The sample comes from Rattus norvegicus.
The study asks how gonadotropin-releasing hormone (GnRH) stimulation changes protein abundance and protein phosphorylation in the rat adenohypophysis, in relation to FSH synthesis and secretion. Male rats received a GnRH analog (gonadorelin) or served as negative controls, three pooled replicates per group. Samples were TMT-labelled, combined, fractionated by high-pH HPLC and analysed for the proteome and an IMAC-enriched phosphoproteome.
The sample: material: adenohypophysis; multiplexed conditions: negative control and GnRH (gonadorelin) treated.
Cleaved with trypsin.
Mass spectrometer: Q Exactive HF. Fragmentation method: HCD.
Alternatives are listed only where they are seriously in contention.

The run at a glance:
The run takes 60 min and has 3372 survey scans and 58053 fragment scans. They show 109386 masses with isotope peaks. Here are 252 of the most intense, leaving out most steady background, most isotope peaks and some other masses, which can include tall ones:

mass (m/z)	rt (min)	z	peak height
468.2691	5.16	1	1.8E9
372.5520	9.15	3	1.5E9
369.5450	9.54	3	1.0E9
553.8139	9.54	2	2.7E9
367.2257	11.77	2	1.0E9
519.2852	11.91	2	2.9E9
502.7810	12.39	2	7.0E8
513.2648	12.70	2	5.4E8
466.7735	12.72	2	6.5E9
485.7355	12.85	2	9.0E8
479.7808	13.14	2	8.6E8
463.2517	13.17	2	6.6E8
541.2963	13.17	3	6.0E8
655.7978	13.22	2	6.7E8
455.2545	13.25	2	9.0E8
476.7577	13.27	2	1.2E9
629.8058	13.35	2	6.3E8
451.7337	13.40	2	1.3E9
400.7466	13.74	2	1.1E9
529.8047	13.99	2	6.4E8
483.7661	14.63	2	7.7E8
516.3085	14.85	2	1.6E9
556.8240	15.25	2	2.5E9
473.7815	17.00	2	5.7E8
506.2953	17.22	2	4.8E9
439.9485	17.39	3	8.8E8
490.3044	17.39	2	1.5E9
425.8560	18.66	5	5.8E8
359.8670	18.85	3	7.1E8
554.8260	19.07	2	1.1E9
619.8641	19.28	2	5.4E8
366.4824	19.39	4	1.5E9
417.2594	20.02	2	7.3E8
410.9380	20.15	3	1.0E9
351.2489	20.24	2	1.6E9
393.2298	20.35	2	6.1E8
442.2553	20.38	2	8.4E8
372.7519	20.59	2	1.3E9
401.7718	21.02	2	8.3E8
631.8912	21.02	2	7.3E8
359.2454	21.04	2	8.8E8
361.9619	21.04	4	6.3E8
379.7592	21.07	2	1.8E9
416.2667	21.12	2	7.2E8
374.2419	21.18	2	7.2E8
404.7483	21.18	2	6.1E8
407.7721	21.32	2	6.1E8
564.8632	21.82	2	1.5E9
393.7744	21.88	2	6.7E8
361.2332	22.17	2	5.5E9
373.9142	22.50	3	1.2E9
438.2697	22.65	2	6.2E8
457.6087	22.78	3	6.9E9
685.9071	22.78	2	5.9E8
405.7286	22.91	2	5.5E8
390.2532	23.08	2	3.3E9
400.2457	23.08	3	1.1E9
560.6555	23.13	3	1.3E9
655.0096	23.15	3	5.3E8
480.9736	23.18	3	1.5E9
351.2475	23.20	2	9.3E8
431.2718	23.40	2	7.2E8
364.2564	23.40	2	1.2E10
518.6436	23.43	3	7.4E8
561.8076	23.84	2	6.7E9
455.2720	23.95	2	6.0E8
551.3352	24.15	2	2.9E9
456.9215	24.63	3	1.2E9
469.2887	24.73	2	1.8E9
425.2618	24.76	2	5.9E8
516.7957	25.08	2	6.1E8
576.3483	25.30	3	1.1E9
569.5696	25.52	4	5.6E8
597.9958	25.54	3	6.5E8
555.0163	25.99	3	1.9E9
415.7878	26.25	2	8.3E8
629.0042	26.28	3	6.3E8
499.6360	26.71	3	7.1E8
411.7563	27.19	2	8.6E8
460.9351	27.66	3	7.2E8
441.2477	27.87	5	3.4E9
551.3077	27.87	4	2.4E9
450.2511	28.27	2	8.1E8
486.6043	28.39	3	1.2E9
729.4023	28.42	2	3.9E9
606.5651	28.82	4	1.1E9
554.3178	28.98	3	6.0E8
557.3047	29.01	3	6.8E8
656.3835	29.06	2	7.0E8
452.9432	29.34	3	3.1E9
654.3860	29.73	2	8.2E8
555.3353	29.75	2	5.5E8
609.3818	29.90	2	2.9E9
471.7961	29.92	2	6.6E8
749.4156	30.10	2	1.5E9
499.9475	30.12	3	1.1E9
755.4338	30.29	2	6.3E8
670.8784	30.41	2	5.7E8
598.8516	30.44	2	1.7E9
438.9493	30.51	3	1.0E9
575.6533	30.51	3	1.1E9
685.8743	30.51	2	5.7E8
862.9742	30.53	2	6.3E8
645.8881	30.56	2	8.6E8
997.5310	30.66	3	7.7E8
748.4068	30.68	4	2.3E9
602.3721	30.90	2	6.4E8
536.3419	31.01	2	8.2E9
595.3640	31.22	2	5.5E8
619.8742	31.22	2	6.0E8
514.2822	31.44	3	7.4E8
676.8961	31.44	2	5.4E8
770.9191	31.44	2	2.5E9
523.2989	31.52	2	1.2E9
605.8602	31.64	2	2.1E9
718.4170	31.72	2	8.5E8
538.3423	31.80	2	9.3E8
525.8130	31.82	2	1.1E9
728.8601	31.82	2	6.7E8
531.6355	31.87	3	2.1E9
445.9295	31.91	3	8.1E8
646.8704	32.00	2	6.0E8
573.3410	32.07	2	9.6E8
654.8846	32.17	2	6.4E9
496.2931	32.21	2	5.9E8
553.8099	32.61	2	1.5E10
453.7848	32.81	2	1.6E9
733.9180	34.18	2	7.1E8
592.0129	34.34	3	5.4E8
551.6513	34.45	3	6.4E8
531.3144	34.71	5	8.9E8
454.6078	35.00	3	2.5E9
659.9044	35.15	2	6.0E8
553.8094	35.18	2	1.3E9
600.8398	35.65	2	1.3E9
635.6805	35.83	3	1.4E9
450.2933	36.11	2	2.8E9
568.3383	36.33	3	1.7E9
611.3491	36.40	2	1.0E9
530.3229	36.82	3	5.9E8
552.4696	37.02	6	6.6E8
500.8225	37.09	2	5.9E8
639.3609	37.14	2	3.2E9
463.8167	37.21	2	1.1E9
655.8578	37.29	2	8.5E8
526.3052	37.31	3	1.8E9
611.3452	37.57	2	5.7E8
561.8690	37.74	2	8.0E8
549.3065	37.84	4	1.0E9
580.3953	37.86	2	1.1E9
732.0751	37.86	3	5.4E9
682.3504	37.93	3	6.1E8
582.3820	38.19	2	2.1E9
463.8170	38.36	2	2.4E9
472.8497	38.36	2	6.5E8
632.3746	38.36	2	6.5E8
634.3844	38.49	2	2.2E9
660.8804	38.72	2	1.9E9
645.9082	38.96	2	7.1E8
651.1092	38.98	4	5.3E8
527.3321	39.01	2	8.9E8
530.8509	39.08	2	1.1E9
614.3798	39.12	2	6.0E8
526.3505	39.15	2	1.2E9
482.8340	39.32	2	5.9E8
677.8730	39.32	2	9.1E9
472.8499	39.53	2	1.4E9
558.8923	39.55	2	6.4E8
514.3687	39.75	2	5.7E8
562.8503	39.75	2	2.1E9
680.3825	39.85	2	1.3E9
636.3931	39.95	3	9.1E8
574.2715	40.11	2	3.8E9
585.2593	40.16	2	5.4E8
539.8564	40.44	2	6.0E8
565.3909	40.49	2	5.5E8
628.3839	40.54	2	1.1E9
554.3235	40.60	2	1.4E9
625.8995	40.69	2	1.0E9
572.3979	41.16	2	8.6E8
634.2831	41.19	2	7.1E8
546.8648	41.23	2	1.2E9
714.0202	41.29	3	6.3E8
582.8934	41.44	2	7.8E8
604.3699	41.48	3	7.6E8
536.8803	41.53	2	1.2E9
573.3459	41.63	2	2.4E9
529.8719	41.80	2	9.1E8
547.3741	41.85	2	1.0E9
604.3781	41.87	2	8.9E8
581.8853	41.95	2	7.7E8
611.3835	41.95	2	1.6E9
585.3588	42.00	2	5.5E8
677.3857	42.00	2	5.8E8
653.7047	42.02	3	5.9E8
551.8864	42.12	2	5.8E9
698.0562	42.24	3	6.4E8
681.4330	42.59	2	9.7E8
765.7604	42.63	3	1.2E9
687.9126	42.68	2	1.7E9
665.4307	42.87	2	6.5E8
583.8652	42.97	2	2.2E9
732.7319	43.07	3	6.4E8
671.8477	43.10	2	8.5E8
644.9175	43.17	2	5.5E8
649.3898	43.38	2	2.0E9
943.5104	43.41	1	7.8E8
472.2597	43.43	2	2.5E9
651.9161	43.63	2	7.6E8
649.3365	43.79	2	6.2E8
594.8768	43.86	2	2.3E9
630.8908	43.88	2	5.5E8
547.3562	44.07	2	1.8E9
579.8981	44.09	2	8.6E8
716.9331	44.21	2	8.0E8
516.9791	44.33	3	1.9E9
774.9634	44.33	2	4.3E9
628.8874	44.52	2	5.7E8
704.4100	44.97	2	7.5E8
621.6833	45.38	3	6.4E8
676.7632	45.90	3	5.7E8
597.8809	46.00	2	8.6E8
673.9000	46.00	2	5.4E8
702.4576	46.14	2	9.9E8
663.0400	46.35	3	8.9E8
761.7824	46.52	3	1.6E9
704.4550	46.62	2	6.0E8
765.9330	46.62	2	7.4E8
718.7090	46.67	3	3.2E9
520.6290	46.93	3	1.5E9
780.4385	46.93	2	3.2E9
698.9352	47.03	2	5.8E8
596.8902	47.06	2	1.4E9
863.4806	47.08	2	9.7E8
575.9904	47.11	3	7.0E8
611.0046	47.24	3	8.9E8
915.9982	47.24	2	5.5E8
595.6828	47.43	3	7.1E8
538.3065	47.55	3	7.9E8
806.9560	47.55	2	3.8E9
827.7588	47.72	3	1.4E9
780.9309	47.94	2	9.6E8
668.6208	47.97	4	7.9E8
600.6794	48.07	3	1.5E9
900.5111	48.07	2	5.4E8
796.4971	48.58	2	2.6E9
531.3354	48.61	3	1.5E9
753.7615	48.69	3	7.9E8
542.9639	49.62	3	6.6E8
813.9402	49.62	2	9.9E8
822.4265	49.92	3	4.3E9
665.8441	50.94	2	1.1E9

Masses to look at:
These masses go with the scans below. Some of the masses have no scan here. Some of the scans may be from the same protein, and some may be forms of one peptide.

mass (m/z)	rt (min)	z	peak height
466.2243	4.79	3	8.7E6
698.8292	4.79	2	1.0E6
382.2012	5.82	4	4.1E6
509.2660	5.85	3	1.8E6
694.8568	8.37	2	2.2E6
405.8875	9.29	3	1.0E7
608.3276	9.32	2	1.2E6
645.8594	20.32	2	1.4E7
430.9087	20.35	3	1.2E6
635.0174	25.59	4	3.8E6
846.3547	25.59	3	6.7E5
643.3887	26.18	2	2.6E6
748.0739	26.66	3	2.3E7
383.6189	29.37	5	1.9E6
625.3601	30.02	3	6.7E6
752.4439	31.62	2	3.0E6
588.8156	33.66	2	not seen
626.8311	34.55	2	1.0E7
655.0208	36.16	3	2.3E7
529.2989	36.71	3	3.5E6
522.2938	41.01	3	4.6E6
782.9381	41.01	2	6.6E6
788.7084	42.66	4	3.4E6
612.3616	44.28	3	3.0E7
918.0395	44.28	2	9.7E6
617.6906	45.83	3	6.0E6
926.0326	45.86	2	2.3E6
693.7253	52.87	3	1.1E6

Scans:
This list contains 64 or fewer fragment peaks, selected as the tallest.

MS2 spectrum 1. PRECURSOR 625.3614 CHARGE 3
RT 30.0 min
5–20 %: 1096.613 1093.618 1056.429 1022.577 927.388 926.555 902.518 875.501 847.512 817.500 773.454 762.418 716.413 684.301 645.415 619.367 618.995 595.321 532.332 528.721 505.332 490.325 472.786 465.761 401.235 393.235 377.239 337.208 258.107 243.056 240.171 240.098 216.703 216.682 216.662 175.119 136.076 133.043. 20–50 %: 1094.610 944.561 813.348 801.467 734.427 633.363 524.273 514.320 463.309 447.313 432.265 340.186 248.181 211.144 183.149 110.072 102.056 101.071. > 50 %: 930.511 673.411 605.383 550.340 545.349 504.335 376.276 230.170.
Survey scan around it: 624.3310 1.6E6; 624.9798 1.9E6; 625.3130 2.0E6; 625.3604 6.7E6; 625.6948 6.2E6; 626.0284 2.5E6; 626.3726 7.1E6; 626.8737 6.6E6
Fragment annotation: 376.276 -> y1, 447.313 -> y2, 504.335 -> y3, 605.383 -> y4, 734.427 -> y5, 847.512 -> y6, 944.561 -> y7, 472.786 -> y7++, 432.265 -> b2, 545.349 -> b3, 673.411 -> b4, 801.467 -> b5, 930.511 -> b6, 716.413 -> y5-H2O, 926.555 -> y7-H2O, 645.415 -> a4, 902.518 -> a6, 183.149 -> internal PL-CO, 211.144 -> internal PL, 240.098 -> internal QE-H2O, 258.107 -> internal QE, 340.186 -> internal EPL, 101.071 -> imm. Q, 102.056 -> imm. E, 230.170 -> tag ion
Putative IDs: {"[TMT6plex]-TTIQQEPLETGAK[TMT6plex]": "99%"}
From: YLP motif-containing protein 1 (Ylpm1, A0A0G2JYQ3)

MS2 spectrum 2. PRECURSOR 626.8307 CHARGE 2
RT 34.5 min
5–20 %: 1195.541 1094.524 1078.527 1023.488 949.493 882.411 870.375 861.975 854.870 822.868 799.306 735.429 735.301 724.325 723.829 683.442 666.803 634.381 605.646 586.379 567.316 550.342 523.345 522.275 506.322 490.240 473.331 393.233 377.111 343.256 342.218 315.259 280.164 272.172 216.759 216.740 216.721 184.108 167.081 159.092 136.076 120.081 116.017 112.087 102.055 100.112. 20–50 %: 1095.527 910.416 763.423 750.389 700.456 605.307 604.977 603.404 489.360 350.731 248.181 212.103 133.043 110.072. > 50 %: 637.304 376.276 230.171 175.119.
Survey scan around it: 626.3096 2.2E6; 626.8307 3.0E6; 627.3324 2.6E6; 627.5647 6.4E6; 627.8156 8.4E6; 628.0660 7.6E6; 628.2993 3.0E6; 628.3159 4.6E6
Fragment annotation: 175.119 -> y1, 490.240 -> y3, 910.416 -> y6, 343.256 -> b1, 506.322 -> b2, 634.381 -> b3, 763.423 -> b4, 949.493 -> b5, 1078.527 -> b6, 315.259 -> a1, 735.429 -> a4, 102.055 -> imm. E, 112.087 -> imm. R-NH3, 136.076 -> imm. Y, 159.092 -> imm. W, 230.171 -> tag ion
Putative IDs: {"[TMT6plex]-LYQEWER": "90%"}
From: YLP motif-containing protein 1 (Ylpm1, A0A0G2JYQ3)
Likely co-fragmented peptide: [TMT6plex]-YEDIC[Carbamidomethyl]PSTHNM[Oxidation]DVPNIK[TMT6plex]/4 at m/z 627.56, with 376.276 -> y1, 489.360 -> y2, 522.275 -> b2, 603.404 -> y3, 637.304 -> b3, 700.456 -> y4, 750.389 -> b4

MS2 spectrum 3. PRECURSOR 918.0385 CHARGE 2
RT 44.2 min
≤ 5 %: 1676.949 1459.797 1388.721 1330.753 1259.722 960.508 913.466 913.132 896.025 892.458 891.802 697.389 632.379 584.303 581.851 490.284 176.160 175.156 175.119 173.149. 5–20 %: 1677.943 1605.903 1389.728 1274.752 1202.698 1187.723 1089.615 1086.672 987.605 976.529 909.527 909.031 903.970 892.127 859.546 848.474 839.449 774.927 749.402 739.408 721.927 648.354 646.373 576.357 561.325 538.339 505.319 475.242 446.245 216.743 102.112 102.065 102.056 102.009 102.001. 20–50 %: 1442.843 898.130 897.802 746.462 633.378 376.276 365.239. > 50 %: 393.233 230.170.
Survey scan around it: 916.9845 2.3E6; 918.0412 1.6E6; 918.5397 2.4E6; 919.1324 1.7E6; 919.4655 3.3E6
Fragment annotation: 376.276 -> y1, 505.319 -> y2, 576.357 -> y3, 633.378 -> y4, 746.462 -> y5, 859.546 -> y6, 987.605 -> y7, 1086.672 -> y8, 1187.723 -> y9, 1274.752 -> y10, 1442.843 -> y12, 721.927 -> y12++, 393.233 -> b1, 490.284 -> b2, 561.325 -> b3, 648.354 -> b4, 749.402 -> b5, 848.474 -> b6, 976.529 -> b7, 1089.615 -> b8, 1202.698 -> b9, 1259.722 -> b10, 1330.753 -> b11, 1459.797 -> b12, 365.239 -> a1, 909.031 -> prec-H2O++, 909.527 -> prec-NH3++, 584.303 -> internal PASTVQ, 102.056 -> imm. E, 230.170 -> tag ion
Putative IDs: {"[TMT6plex]-YPASTVQILGAEK[TMT6plex]": "99%"}
From: Nucleolar protein 56 (Nop56, F7FCF9)

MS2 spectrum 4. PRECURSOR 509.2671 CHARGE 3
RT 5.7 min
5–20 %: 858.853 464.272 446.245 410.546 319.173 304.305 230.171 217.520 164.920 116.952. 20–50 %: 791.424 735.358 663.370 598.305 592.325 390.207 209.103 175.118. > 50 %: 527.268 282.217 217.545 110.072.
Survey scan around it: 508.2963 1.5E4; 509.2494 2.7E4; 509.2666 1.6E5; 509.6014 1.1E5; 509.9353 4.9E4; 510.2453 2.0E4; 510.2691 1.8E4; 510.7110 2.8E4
Fragment annotation: 175.118 -> y1, 319.173 -> y3, 390.207 -> y4, 527.268 -> y5, 598.305 -> y6, 735.358 -> y7, 464.272 -> b2, 592.325 -> b3, 663.370 -> b4, 791.424 -> b5, 209.103 -> internal HA, 110.072 -> imm. H, 230.171 -> tag ion
Putative IDs: {"[TMT6plex]-YAQAQHAHAGSR": "99%"}
From: Nidogen-2 (Nid2, B5DFC9)

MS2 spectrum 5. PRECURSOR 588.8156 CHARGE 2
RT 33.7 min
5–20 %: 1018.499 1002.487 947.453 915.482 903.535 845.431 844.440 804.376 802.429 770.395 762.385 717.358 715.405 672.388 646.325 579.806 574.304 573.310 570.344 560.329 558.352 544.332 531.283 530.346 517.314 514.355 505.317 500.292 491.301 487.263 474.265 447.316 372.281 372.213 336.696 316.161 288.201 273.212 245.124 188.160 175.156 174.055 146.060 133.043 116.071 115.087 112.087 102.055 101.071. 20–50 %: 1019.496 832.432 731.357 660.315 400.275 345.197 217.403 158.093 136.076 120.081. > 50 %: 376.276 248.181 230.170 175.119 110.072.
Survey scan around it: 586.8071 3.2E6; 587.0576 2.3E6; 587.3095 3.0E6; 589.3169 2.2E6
Fragment annotation: 175.119 -> y1, 517.314 -> y5, 832.432 -> y7, 345.197 -> b1, 660.315 -> b3, 731.357 -> b4, 844.440 -> b5, 915.482 -> b6, 158.093 -> y1-NH3, 245.124 -> y2-NH3, 316.161 -> y3-NH3, 579.806 -> prec-H2O++, 102.055 -> imm. E, 112.087 -> imm. R-NH3, 230.170 -> tag ion
Putative IDs: {"[TMT6plex]-DWEAIASR": "99%"}
From: YLP motif-containing protein 1 (Ylpm1, A0A0G2JYQ3)

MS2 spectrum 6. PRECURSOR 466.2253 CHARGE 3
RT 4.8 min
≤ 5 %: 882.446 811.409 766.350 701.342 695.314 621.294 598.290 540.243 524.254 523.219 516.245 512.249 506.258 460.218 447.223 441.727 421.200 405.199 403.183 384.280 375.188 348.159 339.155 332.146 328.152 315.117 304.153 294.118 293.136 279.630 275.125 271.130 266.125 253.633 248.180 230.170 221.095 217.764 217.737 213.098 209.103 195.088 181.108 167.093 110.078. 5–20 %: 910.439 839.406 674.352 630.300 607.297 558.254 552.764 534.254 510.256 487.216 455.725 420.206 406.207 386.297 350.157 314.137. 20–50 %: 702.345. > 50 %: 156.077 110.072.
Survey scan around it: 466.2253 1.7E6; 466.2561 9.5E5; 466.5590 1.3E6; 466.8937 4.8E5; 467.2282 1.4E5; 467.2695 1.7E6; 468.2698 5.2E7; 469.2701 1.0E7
Fragment annotation: 156.077 -> y1, 293.136 -> y2, 350.157 -> y3, 487.216 -> y4, 558.254 -> y5, 279.630 -> y5++, 695.314 -> y6, 348.159 -> y6++, 766.350 -> y7, 447.223 -> b2, 534.254 -> b3, 702.345 -> b5, 839.406 -> b6, 420.206 -> b6++, 910.439 -> b7, 455.725 -> b7++, 524.254 -> b8++, 552.764 -> b9++, 621.294 -> b10++, 275.125 -> y2-H2O, 332.146 -> y3-H2O, 516.245 -> b3-H2O, 506.258 -> a3, 674.352 -> a5, 811.409 -> a6, 882.446 -> a7, 460.218 -> prec-H2O+++, 167.093 -> internal HG-CO, 181.108 -> internal AH-CO, 195.088 -> internal HG, 209.103 -> internal AH, 266.125 -> internal AHG, 403.183 -> internal HAHG, 110.072 -> imm. H, 230.170 -> tag ion
Putative IDs: {"[TMT6plex]-GC[Carbamidomethyl]SPAHAHGHH": "90%"}
From: ATP synthase subunit ATP5MPL, mitochondrial (Atp5mpl, D3Z9R8)

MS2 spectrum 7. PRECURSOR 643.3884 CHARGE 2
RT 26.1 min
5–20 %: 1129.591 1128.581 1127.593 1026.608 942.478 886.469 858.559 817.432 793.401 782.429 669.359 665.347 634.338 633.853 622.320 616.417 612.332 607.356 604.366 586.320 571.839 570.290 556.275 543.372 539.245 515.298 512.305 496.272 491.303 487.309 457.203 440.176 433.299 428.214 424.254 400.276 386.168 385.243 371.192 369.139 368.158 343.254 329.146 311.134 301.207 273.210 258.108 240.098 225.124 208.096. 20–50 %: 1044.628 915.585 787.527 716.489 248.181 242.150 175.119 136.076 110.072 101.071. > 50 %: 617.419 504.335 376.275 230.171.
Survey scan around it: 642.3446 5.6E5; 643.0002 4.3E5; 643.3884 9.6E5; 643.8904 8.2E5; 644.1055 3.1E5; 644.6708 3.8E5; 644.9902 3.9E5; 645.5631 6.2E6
Fragment annotation: 376.275 -> y1, 504.335 -> y2, 617.419 -> y3, 716.489 -> y4, 787.527 -> y5, 858.559 -> y6, 915.585 -> y7, 1044.628 -> y8, 242.150 -> b2, 371.192 -> b3, 428.214 -> b4, 570.290 -> b6, 669.359 -> b7, 487.309 -> y2-NH3, 1026.608 -> y8-H2O, 225.124 -> b2-NH3, 240.098 -> internal QE-H2O, 258.108 -> internal QE, 329.146 -> internal EGAA, 386.168 -> internal QEGA, 101.071 -> imm. Q, 230.171 -> tag ion
Putative IDs: {"IQEGAAVLQK[TMT6plex]": "99%"}
From: ADP-ribosylation factor 4 (Arf4, P61751)

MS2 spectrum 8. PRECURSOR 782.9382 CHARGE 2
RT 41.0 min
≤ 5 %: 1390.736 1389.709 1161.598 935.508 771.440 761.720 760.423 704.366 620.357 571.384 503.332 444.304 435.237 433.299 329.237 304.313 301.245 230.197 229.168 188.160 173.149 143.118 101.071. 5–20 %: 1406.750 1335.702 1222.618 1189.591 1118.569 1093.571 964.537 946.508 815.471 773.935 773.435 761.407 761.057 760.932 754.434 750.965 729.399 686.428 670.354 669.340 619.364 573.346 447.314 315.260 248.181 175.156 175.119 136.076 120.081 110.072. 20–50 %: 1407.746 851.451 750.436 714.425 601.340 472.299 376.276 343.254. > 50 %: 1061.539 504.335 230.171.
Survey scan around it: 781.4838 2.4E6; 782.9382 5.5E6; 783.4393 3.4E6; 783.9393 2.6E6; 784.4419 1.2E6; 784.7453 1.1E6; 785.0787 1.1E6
Fragment annotation: 376.276 -> y1, 447.314 -> y2, 504.335 -> y3, 619.364 -> y4, 851.451 -> y6, 964.537 -> y7, 1093.571 -> y8, 1222.618 -> y9, 343.254 -> b1, 472.299 -> b2, 601.340 -> b3, 714.425 -> b4, 815.471 -> b5, 946.508 -> b6, 1061.539 -> b7, 1118.569 -> b8, 1189.591 -> b9, 315.260 -> a1, 444.304 -> a2, 573.346 -> a3, 686.428 -> a4, 1161.598 -> a9, 773.935 -> prec-H2O++, 230.171 -> tag ion
Putative IDs: {"[TMT6plex]-LEEITMDGAK[TMT6plex]": "99%"}
From: Nucleolar protein 56 (Nop56, F7FCF9)

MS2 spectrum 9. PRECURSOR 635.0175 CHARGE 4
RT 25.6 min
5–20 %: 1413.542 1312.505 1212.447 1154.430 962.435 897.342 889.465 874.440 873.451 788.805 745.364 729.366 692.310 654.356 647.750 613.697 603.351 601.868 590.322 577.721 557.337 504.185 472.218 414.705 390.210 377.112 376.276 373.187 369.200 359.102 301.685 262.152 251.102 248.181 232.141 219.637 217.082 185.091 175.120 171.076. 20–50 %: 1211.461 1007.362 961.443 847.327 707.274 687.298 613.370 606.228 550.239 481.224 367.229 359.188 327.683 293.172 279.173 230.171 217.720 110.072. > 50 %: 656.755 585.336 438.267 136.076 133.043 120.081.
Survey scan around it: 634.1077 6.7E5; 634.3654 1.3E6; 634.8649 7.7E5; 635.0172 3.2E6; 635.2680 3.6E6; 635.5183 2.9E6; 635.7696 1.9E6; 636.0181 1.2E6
Fragment annotation: 175.120 -> y1, 262.152 -> y2, 390.210 -> y3, 550.239 -> y4, 687.298 -> y5, 847.327 -> y6, 1007.362 -> y7, 504.185 -> y7++, 1154.430 -> y8, 577.721 -> y8++, 1211.461 -> y9, 606.228 -> y9++, 1312.505 -> y10, 656.755 -> y10++, 1413.542 -> y11, 707.274 -> y11++, 788.805 -> y12++, 367.229 -> b1, 438.267 -> b2, 219.637 -> b2++, 585.336 -> b3, 293.172 -> b3++, 745.364 -> b4, 373.187 -> b4++, 961.443 -> b6, 481.224 -> b6++, 692.310 -> b10++, 647.750 -> y10-H2O++, 414.705 -> b5-H2O++, 472.218 -> b6-H2O++, 557.337 -> a3, 217.082 -> internal TD, 359.102 -> internal C[Carbamidomethyl]TD-H2O, 377.112 -> internal C[Carbamidomethyl]TD, 110.072 -> imm. H, 120.081 -> imm. F, 133.043 -> imm. C(cam), 136.076 -> imm. Y, 230.171 -> tag ion
Putative IDs: {"[TMT6plex]-HAFC[Carbamidomethyl]TDYTTGFC[Carbamidomethyl]C[Carbamidomethyl]HC[Carbamidomethyl]QSR": "99%"}
From: Nidogen-2 (Nid2, B5DFC9)

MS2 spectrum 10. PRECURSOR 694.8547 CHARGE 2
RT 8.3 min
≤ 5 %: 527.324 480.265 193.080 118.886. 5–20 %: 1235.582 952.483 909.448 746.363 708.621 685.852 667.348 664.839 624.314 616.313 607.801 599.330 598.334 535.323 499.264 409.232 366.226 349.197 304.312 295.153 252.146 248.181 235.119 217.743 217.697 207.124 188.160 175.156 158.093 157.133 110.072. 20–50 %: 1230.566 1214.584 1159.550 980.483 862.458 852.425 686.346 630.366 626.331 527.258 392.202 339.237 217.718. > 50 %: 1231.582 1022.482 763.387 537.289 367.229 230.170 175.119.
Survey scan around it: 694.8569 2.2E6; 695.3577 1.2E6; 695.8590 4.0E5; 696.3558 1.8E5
Fragment annotation: 175.119 -> y1, 409.232 -> y3, 480.265 -> y4, 537.289 -> y5, 763.387 -> y7, 862.458 -> y8, 1022.482 -> y9, 367.229 -> b1, 527.258 -> b2, 626.331 -> b3, 852.425 -> b5, 909.448 -> b6, 980.483 -> b7, 1214.584 -> b9, 607.801 -> b9++, 158.093 -> y1-NH3, 295.153 -> y2-NH3, 392.202 -> y3-NH3, 746.363 -> y7-NH3, 339.237 -> a1, 499.264 -> a2, 598.334 -> a3, 952.483 -> a7, 685.852 -> prec-H2O++, 686.346 -> prec-NH3++, 207.124 -> internal PH-CO, 235.119 -> internal PH, 110.072 -> imm. H, 230.170 -> tag ion
Putative IDs: {"[TMT6plex]-HC[Carbamidomethyl]VPEGAPHR": "99%"}
From: Nidogen-2 (Nid2, B5DFC9)

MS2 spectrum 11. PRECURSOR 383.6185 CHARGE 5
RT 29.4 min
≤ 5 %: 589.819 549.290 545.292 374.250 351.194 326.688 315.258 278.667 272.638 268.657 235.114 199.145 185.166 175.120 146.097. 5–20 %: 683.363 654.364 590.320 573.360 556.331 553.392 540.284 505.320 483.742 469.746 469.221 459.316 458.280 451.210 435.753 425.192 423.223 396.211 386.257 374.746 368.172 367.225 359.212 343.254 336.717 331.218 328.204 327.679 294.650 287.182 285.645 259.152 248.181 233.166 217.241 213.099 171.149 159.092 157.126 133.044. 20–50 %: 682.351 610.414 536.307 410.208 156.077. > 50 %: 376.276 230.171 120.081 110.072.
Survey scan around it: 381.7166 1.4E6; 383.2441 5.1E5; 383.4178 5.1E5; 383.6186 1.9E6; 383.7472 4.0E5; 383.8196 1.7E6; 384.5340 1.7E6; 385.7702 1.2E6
Fragment annotation: 376.276 -> y1, 359.212 -> b1, 545.292 -> b2, 682.351 -> b3, 410.208 -> b4++, 483.742 -> b5++, 540.284 -> b6++, 589.819 -> b7++, 459.316 -> y2-CH4SO, 573.360 -> y3-CH4SO, 331.218 -> a1, 171.149 -> internal VV-CO, 199.145 -> internal VV, 110.072 -> imm. H, 120.081 -> imm. F, 159.092 -> imm. W, 230.171 -> tag ion, 590.320 -> b7++ isotope
Putative IDs: {"[TMT6plex]-EWHHFLVVNM[Oxidation]K[TMT6plex]": "90%"}
From: Phosphatidylethanolamine-binding protein 1 (Pebp1, P31044)

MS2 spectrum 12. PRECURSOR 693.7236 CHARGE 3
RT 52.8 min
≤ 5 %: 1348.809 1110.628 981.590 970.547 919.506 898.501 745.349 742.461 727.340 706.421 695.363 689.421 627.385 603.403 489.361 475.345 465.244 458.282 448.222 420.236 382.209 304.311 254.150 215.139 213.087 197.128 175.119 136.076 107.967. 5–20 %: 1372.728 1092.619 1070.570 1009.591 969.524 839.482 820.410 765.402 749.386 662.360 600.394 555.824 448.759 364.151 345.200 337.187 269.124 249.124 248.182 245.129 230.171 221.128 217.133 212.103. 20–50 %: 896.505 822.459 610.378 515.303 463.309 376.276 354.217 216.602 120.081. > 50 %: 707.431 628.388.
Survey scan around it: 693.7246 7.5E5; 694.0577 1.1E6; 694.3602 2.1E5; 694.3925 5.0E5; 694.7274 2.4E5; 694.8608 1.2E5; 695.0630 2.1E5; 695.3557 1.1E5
Fragment annotation: 376.276 -> y1, 463.309 -> y2, 610.378 -> y3, 707.431 -> y4, 354.217 -> y4++, 822.459 -> y5, 969.524 -> y6, 1070.570 -> y7, 345.200 -> b1, 458.282 -> b2, 515.303 -> b3, 628.388 -> b4, 839.482 -> b6, 896.505 -> b7, 1009.591 -> b8, 1110.628 -> b9, 1372.728 -> b11, 689.421 -> y4-H2O, 1092.619 -> b9-H2O, 600.394 -> a4, 981.590 -> a8, 197.128 -> internal LT-H2O, 212.103 -> internal PN, 213.087 -> internal DP, 215.139 -> internal LT, 217.133 -> internal PF-CO, 221.128 -> internal TF-CO, 245.129 -> internal PF, 249.124 -> internal TF, 269.124 -> internal PNG, 364.151 -> internal TFD, 382.209 -> internal GLPN, 120.081 -> imm. F, 230.171 -> tag ion
Putative IDs: {"[TMT6plex]-DIGLPNGLTFDPFSK[TMT6plex]": "99%"}
From: Nidogen-2 (Nid2, B5DFC9)

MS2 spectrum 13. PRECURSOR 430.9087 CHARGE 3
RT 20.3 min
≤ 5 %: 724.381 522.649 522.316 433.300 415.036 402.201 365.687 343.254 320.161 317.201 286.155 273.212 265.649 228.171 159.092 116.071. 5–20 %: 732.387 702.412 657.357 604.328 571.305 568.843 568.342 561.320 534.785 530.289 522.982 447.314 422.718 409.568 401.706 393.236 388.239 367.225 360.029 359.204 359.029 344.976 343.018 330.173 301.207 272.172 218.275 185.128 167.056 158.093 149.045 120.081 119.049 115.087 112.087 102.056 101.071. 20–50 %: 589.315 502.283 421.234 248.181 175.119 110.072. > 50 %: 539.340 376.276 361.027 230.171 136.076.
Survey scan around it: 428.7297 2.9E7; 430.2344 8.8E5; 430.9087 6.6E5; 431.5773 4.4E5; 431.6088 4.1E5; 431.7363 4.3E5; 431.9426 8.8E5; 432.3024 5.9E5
Fragment annotation: 376.276 -> y1, 539.340 -> y2, 388.239 -> b2, 502.283 -> b3, 589.315 -> b4, 522.316 -> y2-NH3, 571.305 -> b4-H2O, 561.320 -> a4, 136.076 -> imm. Y, 230.171 -> tag ion
Putative IDs: {"[TMT6plex]-GTNSYYK[TMT6plex]": "98%"}
From: Poly [ADP-ribose] polymerase 1 (Parp1, P27008)

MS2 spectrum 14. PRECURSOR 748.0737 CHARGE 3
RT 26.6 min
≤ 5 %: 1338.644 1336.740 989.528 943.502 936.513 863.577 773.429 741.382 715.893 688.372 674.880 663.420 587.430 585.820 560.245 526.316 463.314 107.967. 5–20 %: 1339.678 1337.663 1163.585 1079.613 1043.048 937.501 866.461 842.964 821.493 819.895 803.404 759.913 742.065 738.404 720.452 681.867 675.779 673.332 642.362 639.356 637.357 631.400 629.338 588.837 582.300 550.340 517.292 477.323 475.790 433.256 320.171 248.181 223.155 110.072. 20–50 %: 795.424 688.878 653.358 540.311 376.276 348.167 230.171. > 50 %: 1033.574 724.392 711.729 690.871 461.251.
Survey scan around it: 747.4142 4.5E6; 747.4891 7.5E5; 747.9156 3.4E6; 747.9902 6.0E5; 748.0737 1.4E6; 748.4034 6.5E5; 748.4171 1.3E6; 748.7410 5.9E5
Fragment annotation: 376.276 -> y1, 477.323 -> y2, 637.357 -> y3, 724.392 -> y4, 795.424 -> y5, 866.461 -> y6, 937.501 -> y7, 1163.585 -> y9, 582.300 -> y9++, 587.430 -> b1, 475.790 -> b4++, 1079.613 -> b5, 540.311 -> b5++, 588.837 -> b6++, 653.358 -> b7++, 688.878 -> b8++, 759.913 -> b10++, 742.065 -> prec-H2O+++, 230.171 -> tag ion
Putative IDs: {"[TMT6plex]-K[TMT6plex]FSEEPEAAASC[Carbamidomethyl]TK[TMT6plex]": "99%"}
From: Nucleolar protein 56 (Nop56, F7FCF9)

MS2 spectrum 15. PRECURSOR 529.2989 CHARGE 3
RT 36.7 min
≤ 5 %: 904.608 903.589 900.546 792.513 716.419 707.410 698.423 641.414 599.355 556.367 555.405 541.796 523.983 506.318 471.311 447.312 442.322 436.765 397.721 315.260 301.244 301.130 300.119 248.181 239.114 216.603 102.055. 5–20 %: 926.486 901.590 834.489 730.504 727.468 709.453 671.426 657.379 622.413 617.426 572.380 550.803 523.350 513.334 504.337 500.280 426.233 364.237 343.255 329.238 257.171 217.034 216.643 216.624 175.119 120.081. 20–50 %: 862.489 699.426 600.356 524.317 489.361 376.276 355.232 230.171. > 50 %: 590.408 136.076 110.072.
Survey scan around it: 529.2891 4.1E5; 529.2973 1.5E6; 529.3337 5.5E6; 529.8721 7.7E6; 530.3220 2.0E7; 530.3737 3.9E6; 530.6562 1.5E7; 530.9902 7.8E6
Fragment annotation: 376.276 -> y1, 513.334 -> y2, 257.171 -> y2++, 343.255 -> b1, 506.318 -> b2, 926.486 -> b6, 315.260 -> a1, 102.055 -> imm. E, 110.072 -> imm. H, 120.081 -> imm. F, 136.076 -> imm. Y, 230.171 -> tag ion
Putative IDs: {"[TMT6plex]-LYYAGEFHK[TMT6plex]": "98%"}
From: 1-phosphatidylinositol 3-phosphate 5-kinase (Pikfyve, A0A8I5YBG1)

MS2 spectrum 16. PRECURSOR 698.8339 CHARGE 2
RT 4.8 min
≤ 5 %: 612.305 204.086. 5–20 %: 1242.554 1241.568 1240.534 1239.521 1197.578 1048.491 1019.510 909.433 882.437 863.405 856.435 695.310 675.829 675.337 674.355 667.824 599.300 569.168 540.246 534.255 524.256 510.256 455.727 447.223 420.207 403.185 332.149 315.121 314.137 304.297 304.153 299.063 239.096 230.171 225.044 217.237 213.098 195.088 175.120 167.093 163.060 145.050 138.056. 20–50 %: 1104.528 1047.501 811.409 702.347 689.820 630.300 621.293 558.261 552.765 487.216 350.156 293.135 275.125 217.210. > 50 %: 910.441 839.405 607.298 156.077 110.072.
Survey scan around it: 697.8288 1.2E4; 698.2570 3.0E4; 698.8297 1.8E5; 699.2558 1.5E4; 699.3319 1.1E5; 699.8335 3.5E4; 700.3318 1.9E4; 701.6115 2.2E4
Same neutral mass as scan 6, at another charge and at about the same time. Shared peaks include that scan's b9++, b10++, y1, y2, y3, y4, y5 and y6.
Fragment annotation: 156.077 -> y1, 293.135 -> y2, 350.156 -> y3, 487.216 -> y4, 558.261 -> y5, 695.310 -> y6, 863.405 -> y8, 447.223 -> b2, 534.255 -> b3, 702.347 -> b5, 839.405 -> b6, 420.207 -> b6++, 910.441 -> b7, 455.727 -> b7++, 1047.501 -> b8, 524.256 -> b8++, 1104.528 -> b9, 552.765 -> b9++, 1241.568 -> b10, 621.293 -> b10++, 275.125 -> y2-H2O, 332.149 -> y3-H2O, 674.355 -> a5, 811.409 -> a6, 1019.510 -> a8, 689.820 -> prec-H2O++, 167.093 -> internal HG-CO, 195.088 -> internal HG, 403.185 -> internal HAHG, 110.072 -> imm. H, 230.171 -> tag ion
Putative IDs: {"[TMT6plex]-GC[Carbamidomethyl]SPAHAHGHH": "90%"}
From: ATP synthase subunit ATP5MPL, mitochondrial (Atp5mpl, D3Z9R8)

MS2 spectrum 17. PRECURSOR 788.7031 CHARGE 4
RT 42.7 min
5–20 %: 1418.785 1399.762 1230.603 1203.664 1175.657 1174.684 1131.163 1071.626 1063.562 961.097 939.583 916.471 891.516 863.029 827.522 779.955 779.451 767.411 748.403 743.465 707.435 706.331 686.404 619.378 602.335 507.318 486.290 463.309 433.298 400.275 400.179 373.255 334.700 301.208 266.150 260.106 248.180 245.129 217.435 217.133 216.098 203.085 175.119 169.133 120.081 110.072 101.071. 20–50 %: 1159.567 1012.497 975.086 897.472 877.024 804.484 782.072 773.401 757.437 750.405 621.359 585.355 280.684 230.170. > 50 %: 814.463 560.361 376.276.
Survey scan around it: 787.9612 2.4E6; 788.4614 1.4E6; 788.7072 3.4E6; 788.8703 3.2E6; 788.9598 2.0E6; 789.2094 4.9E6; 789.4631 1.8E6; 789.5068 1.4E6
Fragment annotation: 376.276 -> y1, 463.309 -> y2, 560.361 -> y3, 280.684 -> y3++, 707.435 -> y4, 804.484 -> y5, 891.516 -> y6, 1203.664 -> y9, 602.335 -> y9++, 1399.762 -> y11, 1071.626 -> y16++, 301.208 -> b1, 486.290 -> b3, 585.355 -> b4, 686.404 -> b5, 814.463 -> b6, 877.024 -> b13++, 975.086 -> b15++, 1131.163 -> b18++, 1174.684 -> b19++, 216.098 -> internal SQ, 217.133 -> internal PF-CO, 245.129 -> internal PF, 101.071 -> imm. Q, 120.081 -> imm. F, 230.170 -> tag ion
Putative IDs: {"[TMT6plex]-AQGVTQPVSLANK[TMT6plex]PVPSQSPFPSK[TMT6plex]": "90%"}
From: YLP motif-containing protein 1 (Ylpm1, A0A0G2JYQ3)

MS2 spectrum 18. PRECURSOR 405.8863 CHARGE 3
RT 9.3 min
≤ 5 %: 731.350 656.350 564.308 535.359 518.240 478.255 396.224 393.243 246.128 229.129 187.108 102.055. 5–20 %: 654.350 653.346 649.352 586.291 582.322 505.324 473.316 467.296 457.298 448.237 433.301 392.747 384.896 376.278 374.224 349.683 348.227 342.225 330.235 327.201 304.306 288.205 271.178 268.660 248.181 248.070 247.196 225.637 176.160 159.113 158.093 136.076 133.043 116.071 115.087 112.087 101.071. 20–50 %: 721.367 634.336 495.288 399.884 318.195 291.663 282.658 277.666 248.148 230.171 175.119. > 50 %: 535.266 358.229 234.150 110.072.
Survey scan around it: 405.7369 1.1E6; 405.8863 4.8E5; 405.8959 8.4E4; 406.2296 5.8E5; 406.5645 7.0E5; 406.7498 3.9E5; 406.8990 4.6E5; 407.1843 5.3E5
Fragment annotation: 175.119 -> y1, 288.205 -> y2, 448.237 -> y3, 535.266 -> y4, 634.336 -> y5, 721.367 -> y6, 358.229 -> b1, 495.288 -> b2, 248.148 -> b2++, 582.322 -> b3, 291.663 -> b3++, 158.093 -> y1-NH3, 271.178 -> y2-NH3, 518.240 -> y4-NH3, 564.308 -> b3-H2O, 282.658 -> b3-H2O++, 330.235 -> a1, 467.296 -> a2, 399.884 -> prec-H2O+++, 159.113 -> internal SV-CO, 187.108 -> internal SV, 248.070 -> internal SC[Carbamidomethyl], 101.071 -> imm. Q, 110.072 -> imm. H, 112.087 -> imm. R-NH3, 133.043 -> imm. C(cam), 230.171 -> tag ion
Putative IDs: {"[TMT6plex]-QHSVSC[Carbamidomethyl]IR": "99%"}
From: DOP1 leucine zipper like protein B (Dop1b, A0ABK0LFK5)

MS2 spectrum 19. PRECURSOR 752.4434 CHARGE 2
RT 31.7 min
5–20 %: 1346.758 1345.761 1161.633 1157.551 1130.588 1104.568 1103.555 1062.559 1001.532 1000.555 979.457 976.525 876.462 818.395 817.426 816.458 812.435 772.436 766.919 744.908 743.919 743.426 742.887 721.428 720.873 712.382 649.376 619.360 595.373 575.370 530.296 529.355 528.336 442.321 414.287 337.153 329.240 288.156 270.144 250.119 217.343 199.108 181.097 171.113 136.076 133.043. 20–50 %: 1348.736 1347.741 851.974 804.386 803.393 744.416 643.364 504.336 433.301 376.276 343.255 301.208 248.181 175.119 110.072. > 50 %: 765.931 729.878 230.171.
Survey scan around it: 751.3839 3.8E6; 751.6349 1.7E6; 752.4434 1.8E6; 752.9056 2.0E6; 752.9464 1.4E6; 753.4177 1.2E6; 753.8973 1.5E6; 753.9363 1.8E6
Fragment annotation: 376.276 -> y1, 433.301 -> y2, 504.336 -> y3, 619.360 -> y4, 876.462 -> y6, 1062.559 -> y8, 1161.633 -> y9, 343.255 -> b1, 442.321 -> b2, 529.355 -> b3, 1000.555 -> b7, 743.426 -> prec-H2O++, 743.919 -> prec-NH3++, 230.171 -> tag ion, 744.416 -> prec-NH3++ isotope
Putative IDs: {"[TMT6plex]-LVSVQEDAGK[TMT6plex]": "99%"}
From: 1-phosphatidylinositol 3-phosphate 5-kinase (Pikfyve, A0A8I5YBG1)

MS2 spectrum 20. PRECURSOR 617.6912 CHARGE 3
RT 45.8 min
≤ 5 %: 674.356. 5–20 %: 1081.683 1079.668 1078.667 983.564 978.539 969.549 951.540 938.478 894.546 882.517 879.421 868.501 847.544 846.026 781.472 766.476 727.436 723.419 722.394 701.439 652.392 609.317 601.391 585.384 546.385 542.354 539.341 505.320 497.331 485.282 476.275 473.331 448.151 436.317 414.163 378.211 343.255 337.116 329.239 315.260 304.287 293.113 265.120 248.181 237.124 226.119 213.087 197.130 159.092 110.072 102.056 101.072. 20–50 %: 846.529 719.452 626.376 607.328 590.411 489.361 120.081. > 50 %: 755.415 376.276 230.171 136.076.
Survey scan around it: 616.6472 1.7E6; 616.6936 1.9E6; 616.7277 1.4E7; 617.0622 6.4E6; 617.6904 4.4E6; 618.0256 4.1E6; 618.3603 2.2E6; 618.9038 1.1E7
Fragment annotation: 376.276 -> y1, 489.361 -> y2, 590.411 -> y3, 719.452 -> y4, 882.517 -> y5, 983.564 -> y6, 329.239 -> b1, 497.331 -> b3, 626.376 -> b4, 755.415 -> b5, 868.501 -> b6, 969.549 -> b7, 701.439 -> y4-H2O, 951.540 -> b7-H2O, 237.124 -> internal TY-CO, 265.120 -> internal TY, 293.113 -> internal YE, 102.056 -> imm. E, 136.076 -> imm. Y, 230.171 -> tag ion
Putative IDs: {"[TMT6plex]-VPAEEITYETLK[TMT6plex]": "99%"}
From: EFR3 homolog B (Efr3b, A0A8I5ZM57)

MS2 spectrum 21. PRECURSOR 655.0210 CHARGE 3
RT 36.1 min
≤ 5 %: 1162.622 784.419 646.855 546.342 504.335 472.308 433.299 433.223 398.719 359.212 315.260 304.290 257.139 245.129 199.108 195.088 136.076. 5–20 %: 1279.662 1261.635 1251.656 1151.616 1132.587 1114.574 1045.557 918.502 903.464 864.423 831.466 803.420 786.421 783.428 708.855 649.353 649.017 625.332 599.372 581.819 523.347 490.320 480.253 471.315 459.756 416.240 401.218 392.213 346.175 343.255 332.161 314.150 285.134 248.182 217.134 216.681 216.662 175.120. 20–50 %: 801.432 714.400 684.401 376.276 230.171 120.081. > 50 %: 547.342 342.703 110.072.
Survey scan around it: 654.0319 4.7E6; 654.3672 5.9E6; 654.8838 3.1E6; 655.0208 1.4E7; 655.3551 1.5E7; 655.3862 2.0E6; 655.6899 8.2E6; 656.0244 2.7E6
Fragment annotation: 376.276 -> y1, 490.320 -> y2, 547.342 -> y3, 684.401 -> y4, 342.703 -> y4++, 831.466 -> y5, 416.240 -> y5++, 918.502 -> y6, 459.756 -> y6++, 1162.622 -> y8, 581.819 -> y8++, 625.332 -> y9++, 343.255 -> b1, 471.315 -> b2, 599.372 -> b3, 714.400 -> b4, 801.432 -> b5, 1045.557 -> b7, 1132.587 -> b8, 1279.662 -> b9, 708.855 -> b10++, 472.308 -> y2-H2O, 783.428 -> b5-H2O, 1114.574 -> b8-H2O, 1261.635 -> b9-H2O, 315.260 -> a1, 1251.656 -> a9, 649.017 -> prec-H2O+++, 195.088 -> internal HG, 217.134 -> internal PF-CO, 245.129 -> internal PF, 257.139 -> internal FH-CO, 285.134 -> internal FH, 314.150 -> internal SPF-H2O, 332.161 -> internal SPF, 110.072 -> imm. H, 120.081 -> imm. F, 230.171 -> tag ion, 649.353 -> prec-H2O+++ isotope
Putative IDs: {"[TMT6plex]-LQQDSPFSFHGNK[TMT6plex]": "99%"}
From: Nuclear pore complex protein Nup50 (Nup50, O08587)

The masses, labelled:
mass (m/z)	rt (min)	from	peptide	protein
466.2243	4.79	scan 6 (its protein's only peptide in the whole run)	[TMT6plex]-GC[Carbamidomethyl]SPAHAHGHH	Atp5mpl (rests on one peptide)
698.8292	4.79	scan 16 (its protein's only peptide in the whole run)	[TMT6plex]-GC[Carbamidomethyl]SPAHAHGHH	Atp5mpl (rests on one peptide)
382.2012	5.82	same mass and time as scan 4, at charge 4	[TMT6plex]-YAQAQHAHAGSR	Nid2
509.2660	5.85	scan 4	[TMT6plex]-YAQAQHAHAGSR	Nid2
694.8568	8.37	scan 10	[TMT6plex]-HC[Carbamidomethyl]VPEGAPHR	Nid2
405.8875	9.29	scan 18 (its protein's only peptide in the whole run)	[TMT6plex]-QHSVSC[Carbamidomethyl]IR	Dop1b (rests on one peptide)
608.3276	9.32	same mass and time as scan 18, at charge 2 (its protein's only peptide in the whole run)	[TMT6plex]-QHSVSC[Carbamidomethyl]IR	Dop1b (rests on one peptide)
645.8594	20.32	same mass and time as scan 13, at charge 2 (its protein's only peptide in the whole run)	[TMT6plex]-GTNSYYK[TMT6plex]	Parp1 (rests on one peptide)
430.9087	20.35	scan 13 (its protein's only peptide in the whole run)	[TMT6plex]-GTNSYYK[TMT6plex]	Parp1 (rests on one peptide)
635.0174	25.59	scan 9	[TMT6plex]-HAFC[Carbamidomethyl]TDYTTGFC[Carbamidomethyl]C[Carbamidomethyl]HC[Carbamidomethyl]QSR	Nid2
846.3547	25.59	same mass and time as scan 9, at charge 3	[TMT6plex]-HAFC[Carbamidomethyl]TDYTTGFC[Carbamidomethyl]C[Carbamidomethyl]HC[Carbamidomethyl]QSR	Nid2
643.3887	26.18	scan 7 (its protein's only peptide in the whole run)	IQEGAAVLQK[TMT6plex]	Arf4 (rests on one peptide)
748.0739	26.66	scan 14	[TMT6plex]-K[TMT6plex]FSEEPEAAASC[Carbamidomethyl]TK[TMT6plex]	Nop56
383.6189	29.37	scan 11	[TMT6plex]-EWHHFLVVNM[Oxidation]K[TMT6plex]	Pebp1
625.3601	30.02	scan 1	[TMT6plex]-TTIQQEPLETGAK[TMT6plex]	Ylpm1
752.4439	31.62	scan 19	[TMT6plex]-LVSVQEDAGK[TMT6plex]	Pikfyve
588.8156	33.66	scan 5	[TMT6plex]-DWEAIASR	Ylpm1
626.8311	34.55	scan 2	[TMT6plex]-LYQEWER	Ylpm1
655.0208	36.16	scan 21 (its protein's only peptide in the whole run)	[TMT6plex]-LQQDSPFSFHGNK[TMT6plex]	Nup50 (rests on one peptide)
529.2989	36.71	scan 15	[TMT6plex]-LYYAGEFHK[TMT6plex]	Pikfyve
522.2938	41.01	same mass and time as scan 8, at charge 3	[TMT6plex]-LEEITMDGAK[TMT6plex]	Nop56
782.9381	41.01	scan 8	[TMT6plex]-LEEITMDGAK[TMT6plex]	Nop56
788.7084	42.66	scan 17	[TMT6plex]-AQGVTQPVSLANK[TMT6plex]PVPSQSPFPSK[TMT6plex]	Ylpm1
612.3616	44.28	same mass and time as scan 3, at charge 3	[TMT6plex]-YPASTVQILGAEK[TMT6plex]	Nop56
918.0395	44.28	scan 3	[TMT6plex]-YPASTVQILGAEK[TMT6plex]	Nop56
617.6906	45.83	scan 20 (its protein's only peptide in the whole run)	[TMT6plex]-VPAEEITYETLK[TMT6plex]	Efr3b (rests on one peptide)
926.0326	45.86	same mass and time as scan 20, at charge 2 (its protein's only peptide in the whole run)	[TMT6plex]-VPAEEITYETLK[TMT6plex]	Efr3b (rests on one peptide)
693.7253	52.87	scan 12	[TMT6plex]-DIGLPNGLTFDPFSK[TMT6plex]	Nid2

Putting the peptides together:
- Scans 1, 2, 5 and 17: 4 peptides of YLP motif-containing protein 1 (Ylpm1, A0A0G2JYQ3). These scans cover residues 257-269, 450-456, 923-946 and 2054-2061 of its 2131 residues.
- Scans 3, 8 and 14: 3 peptides of Nucleolar protein 56 (Nop56, F7FCF9). These scans cover residues 231-240, 321-333 and 559-572 of its 588 residues.
- Scans 4, 9, 10 and 12: 4 peptides of Nidogen-2 (Nid2, B5DFC9). These scans cover residues 514-531, 538-547, 967-978 and 1293-1307 of its 1396 residues.
- Scans 15 and 19: 2 peptides of 1-phosphatidylinositol 3-phosphate 5-kinase (Pikfyve, A0A8I5YBG1). These scans cover residues 321-330 and 1855-1863 of its 2129 residues.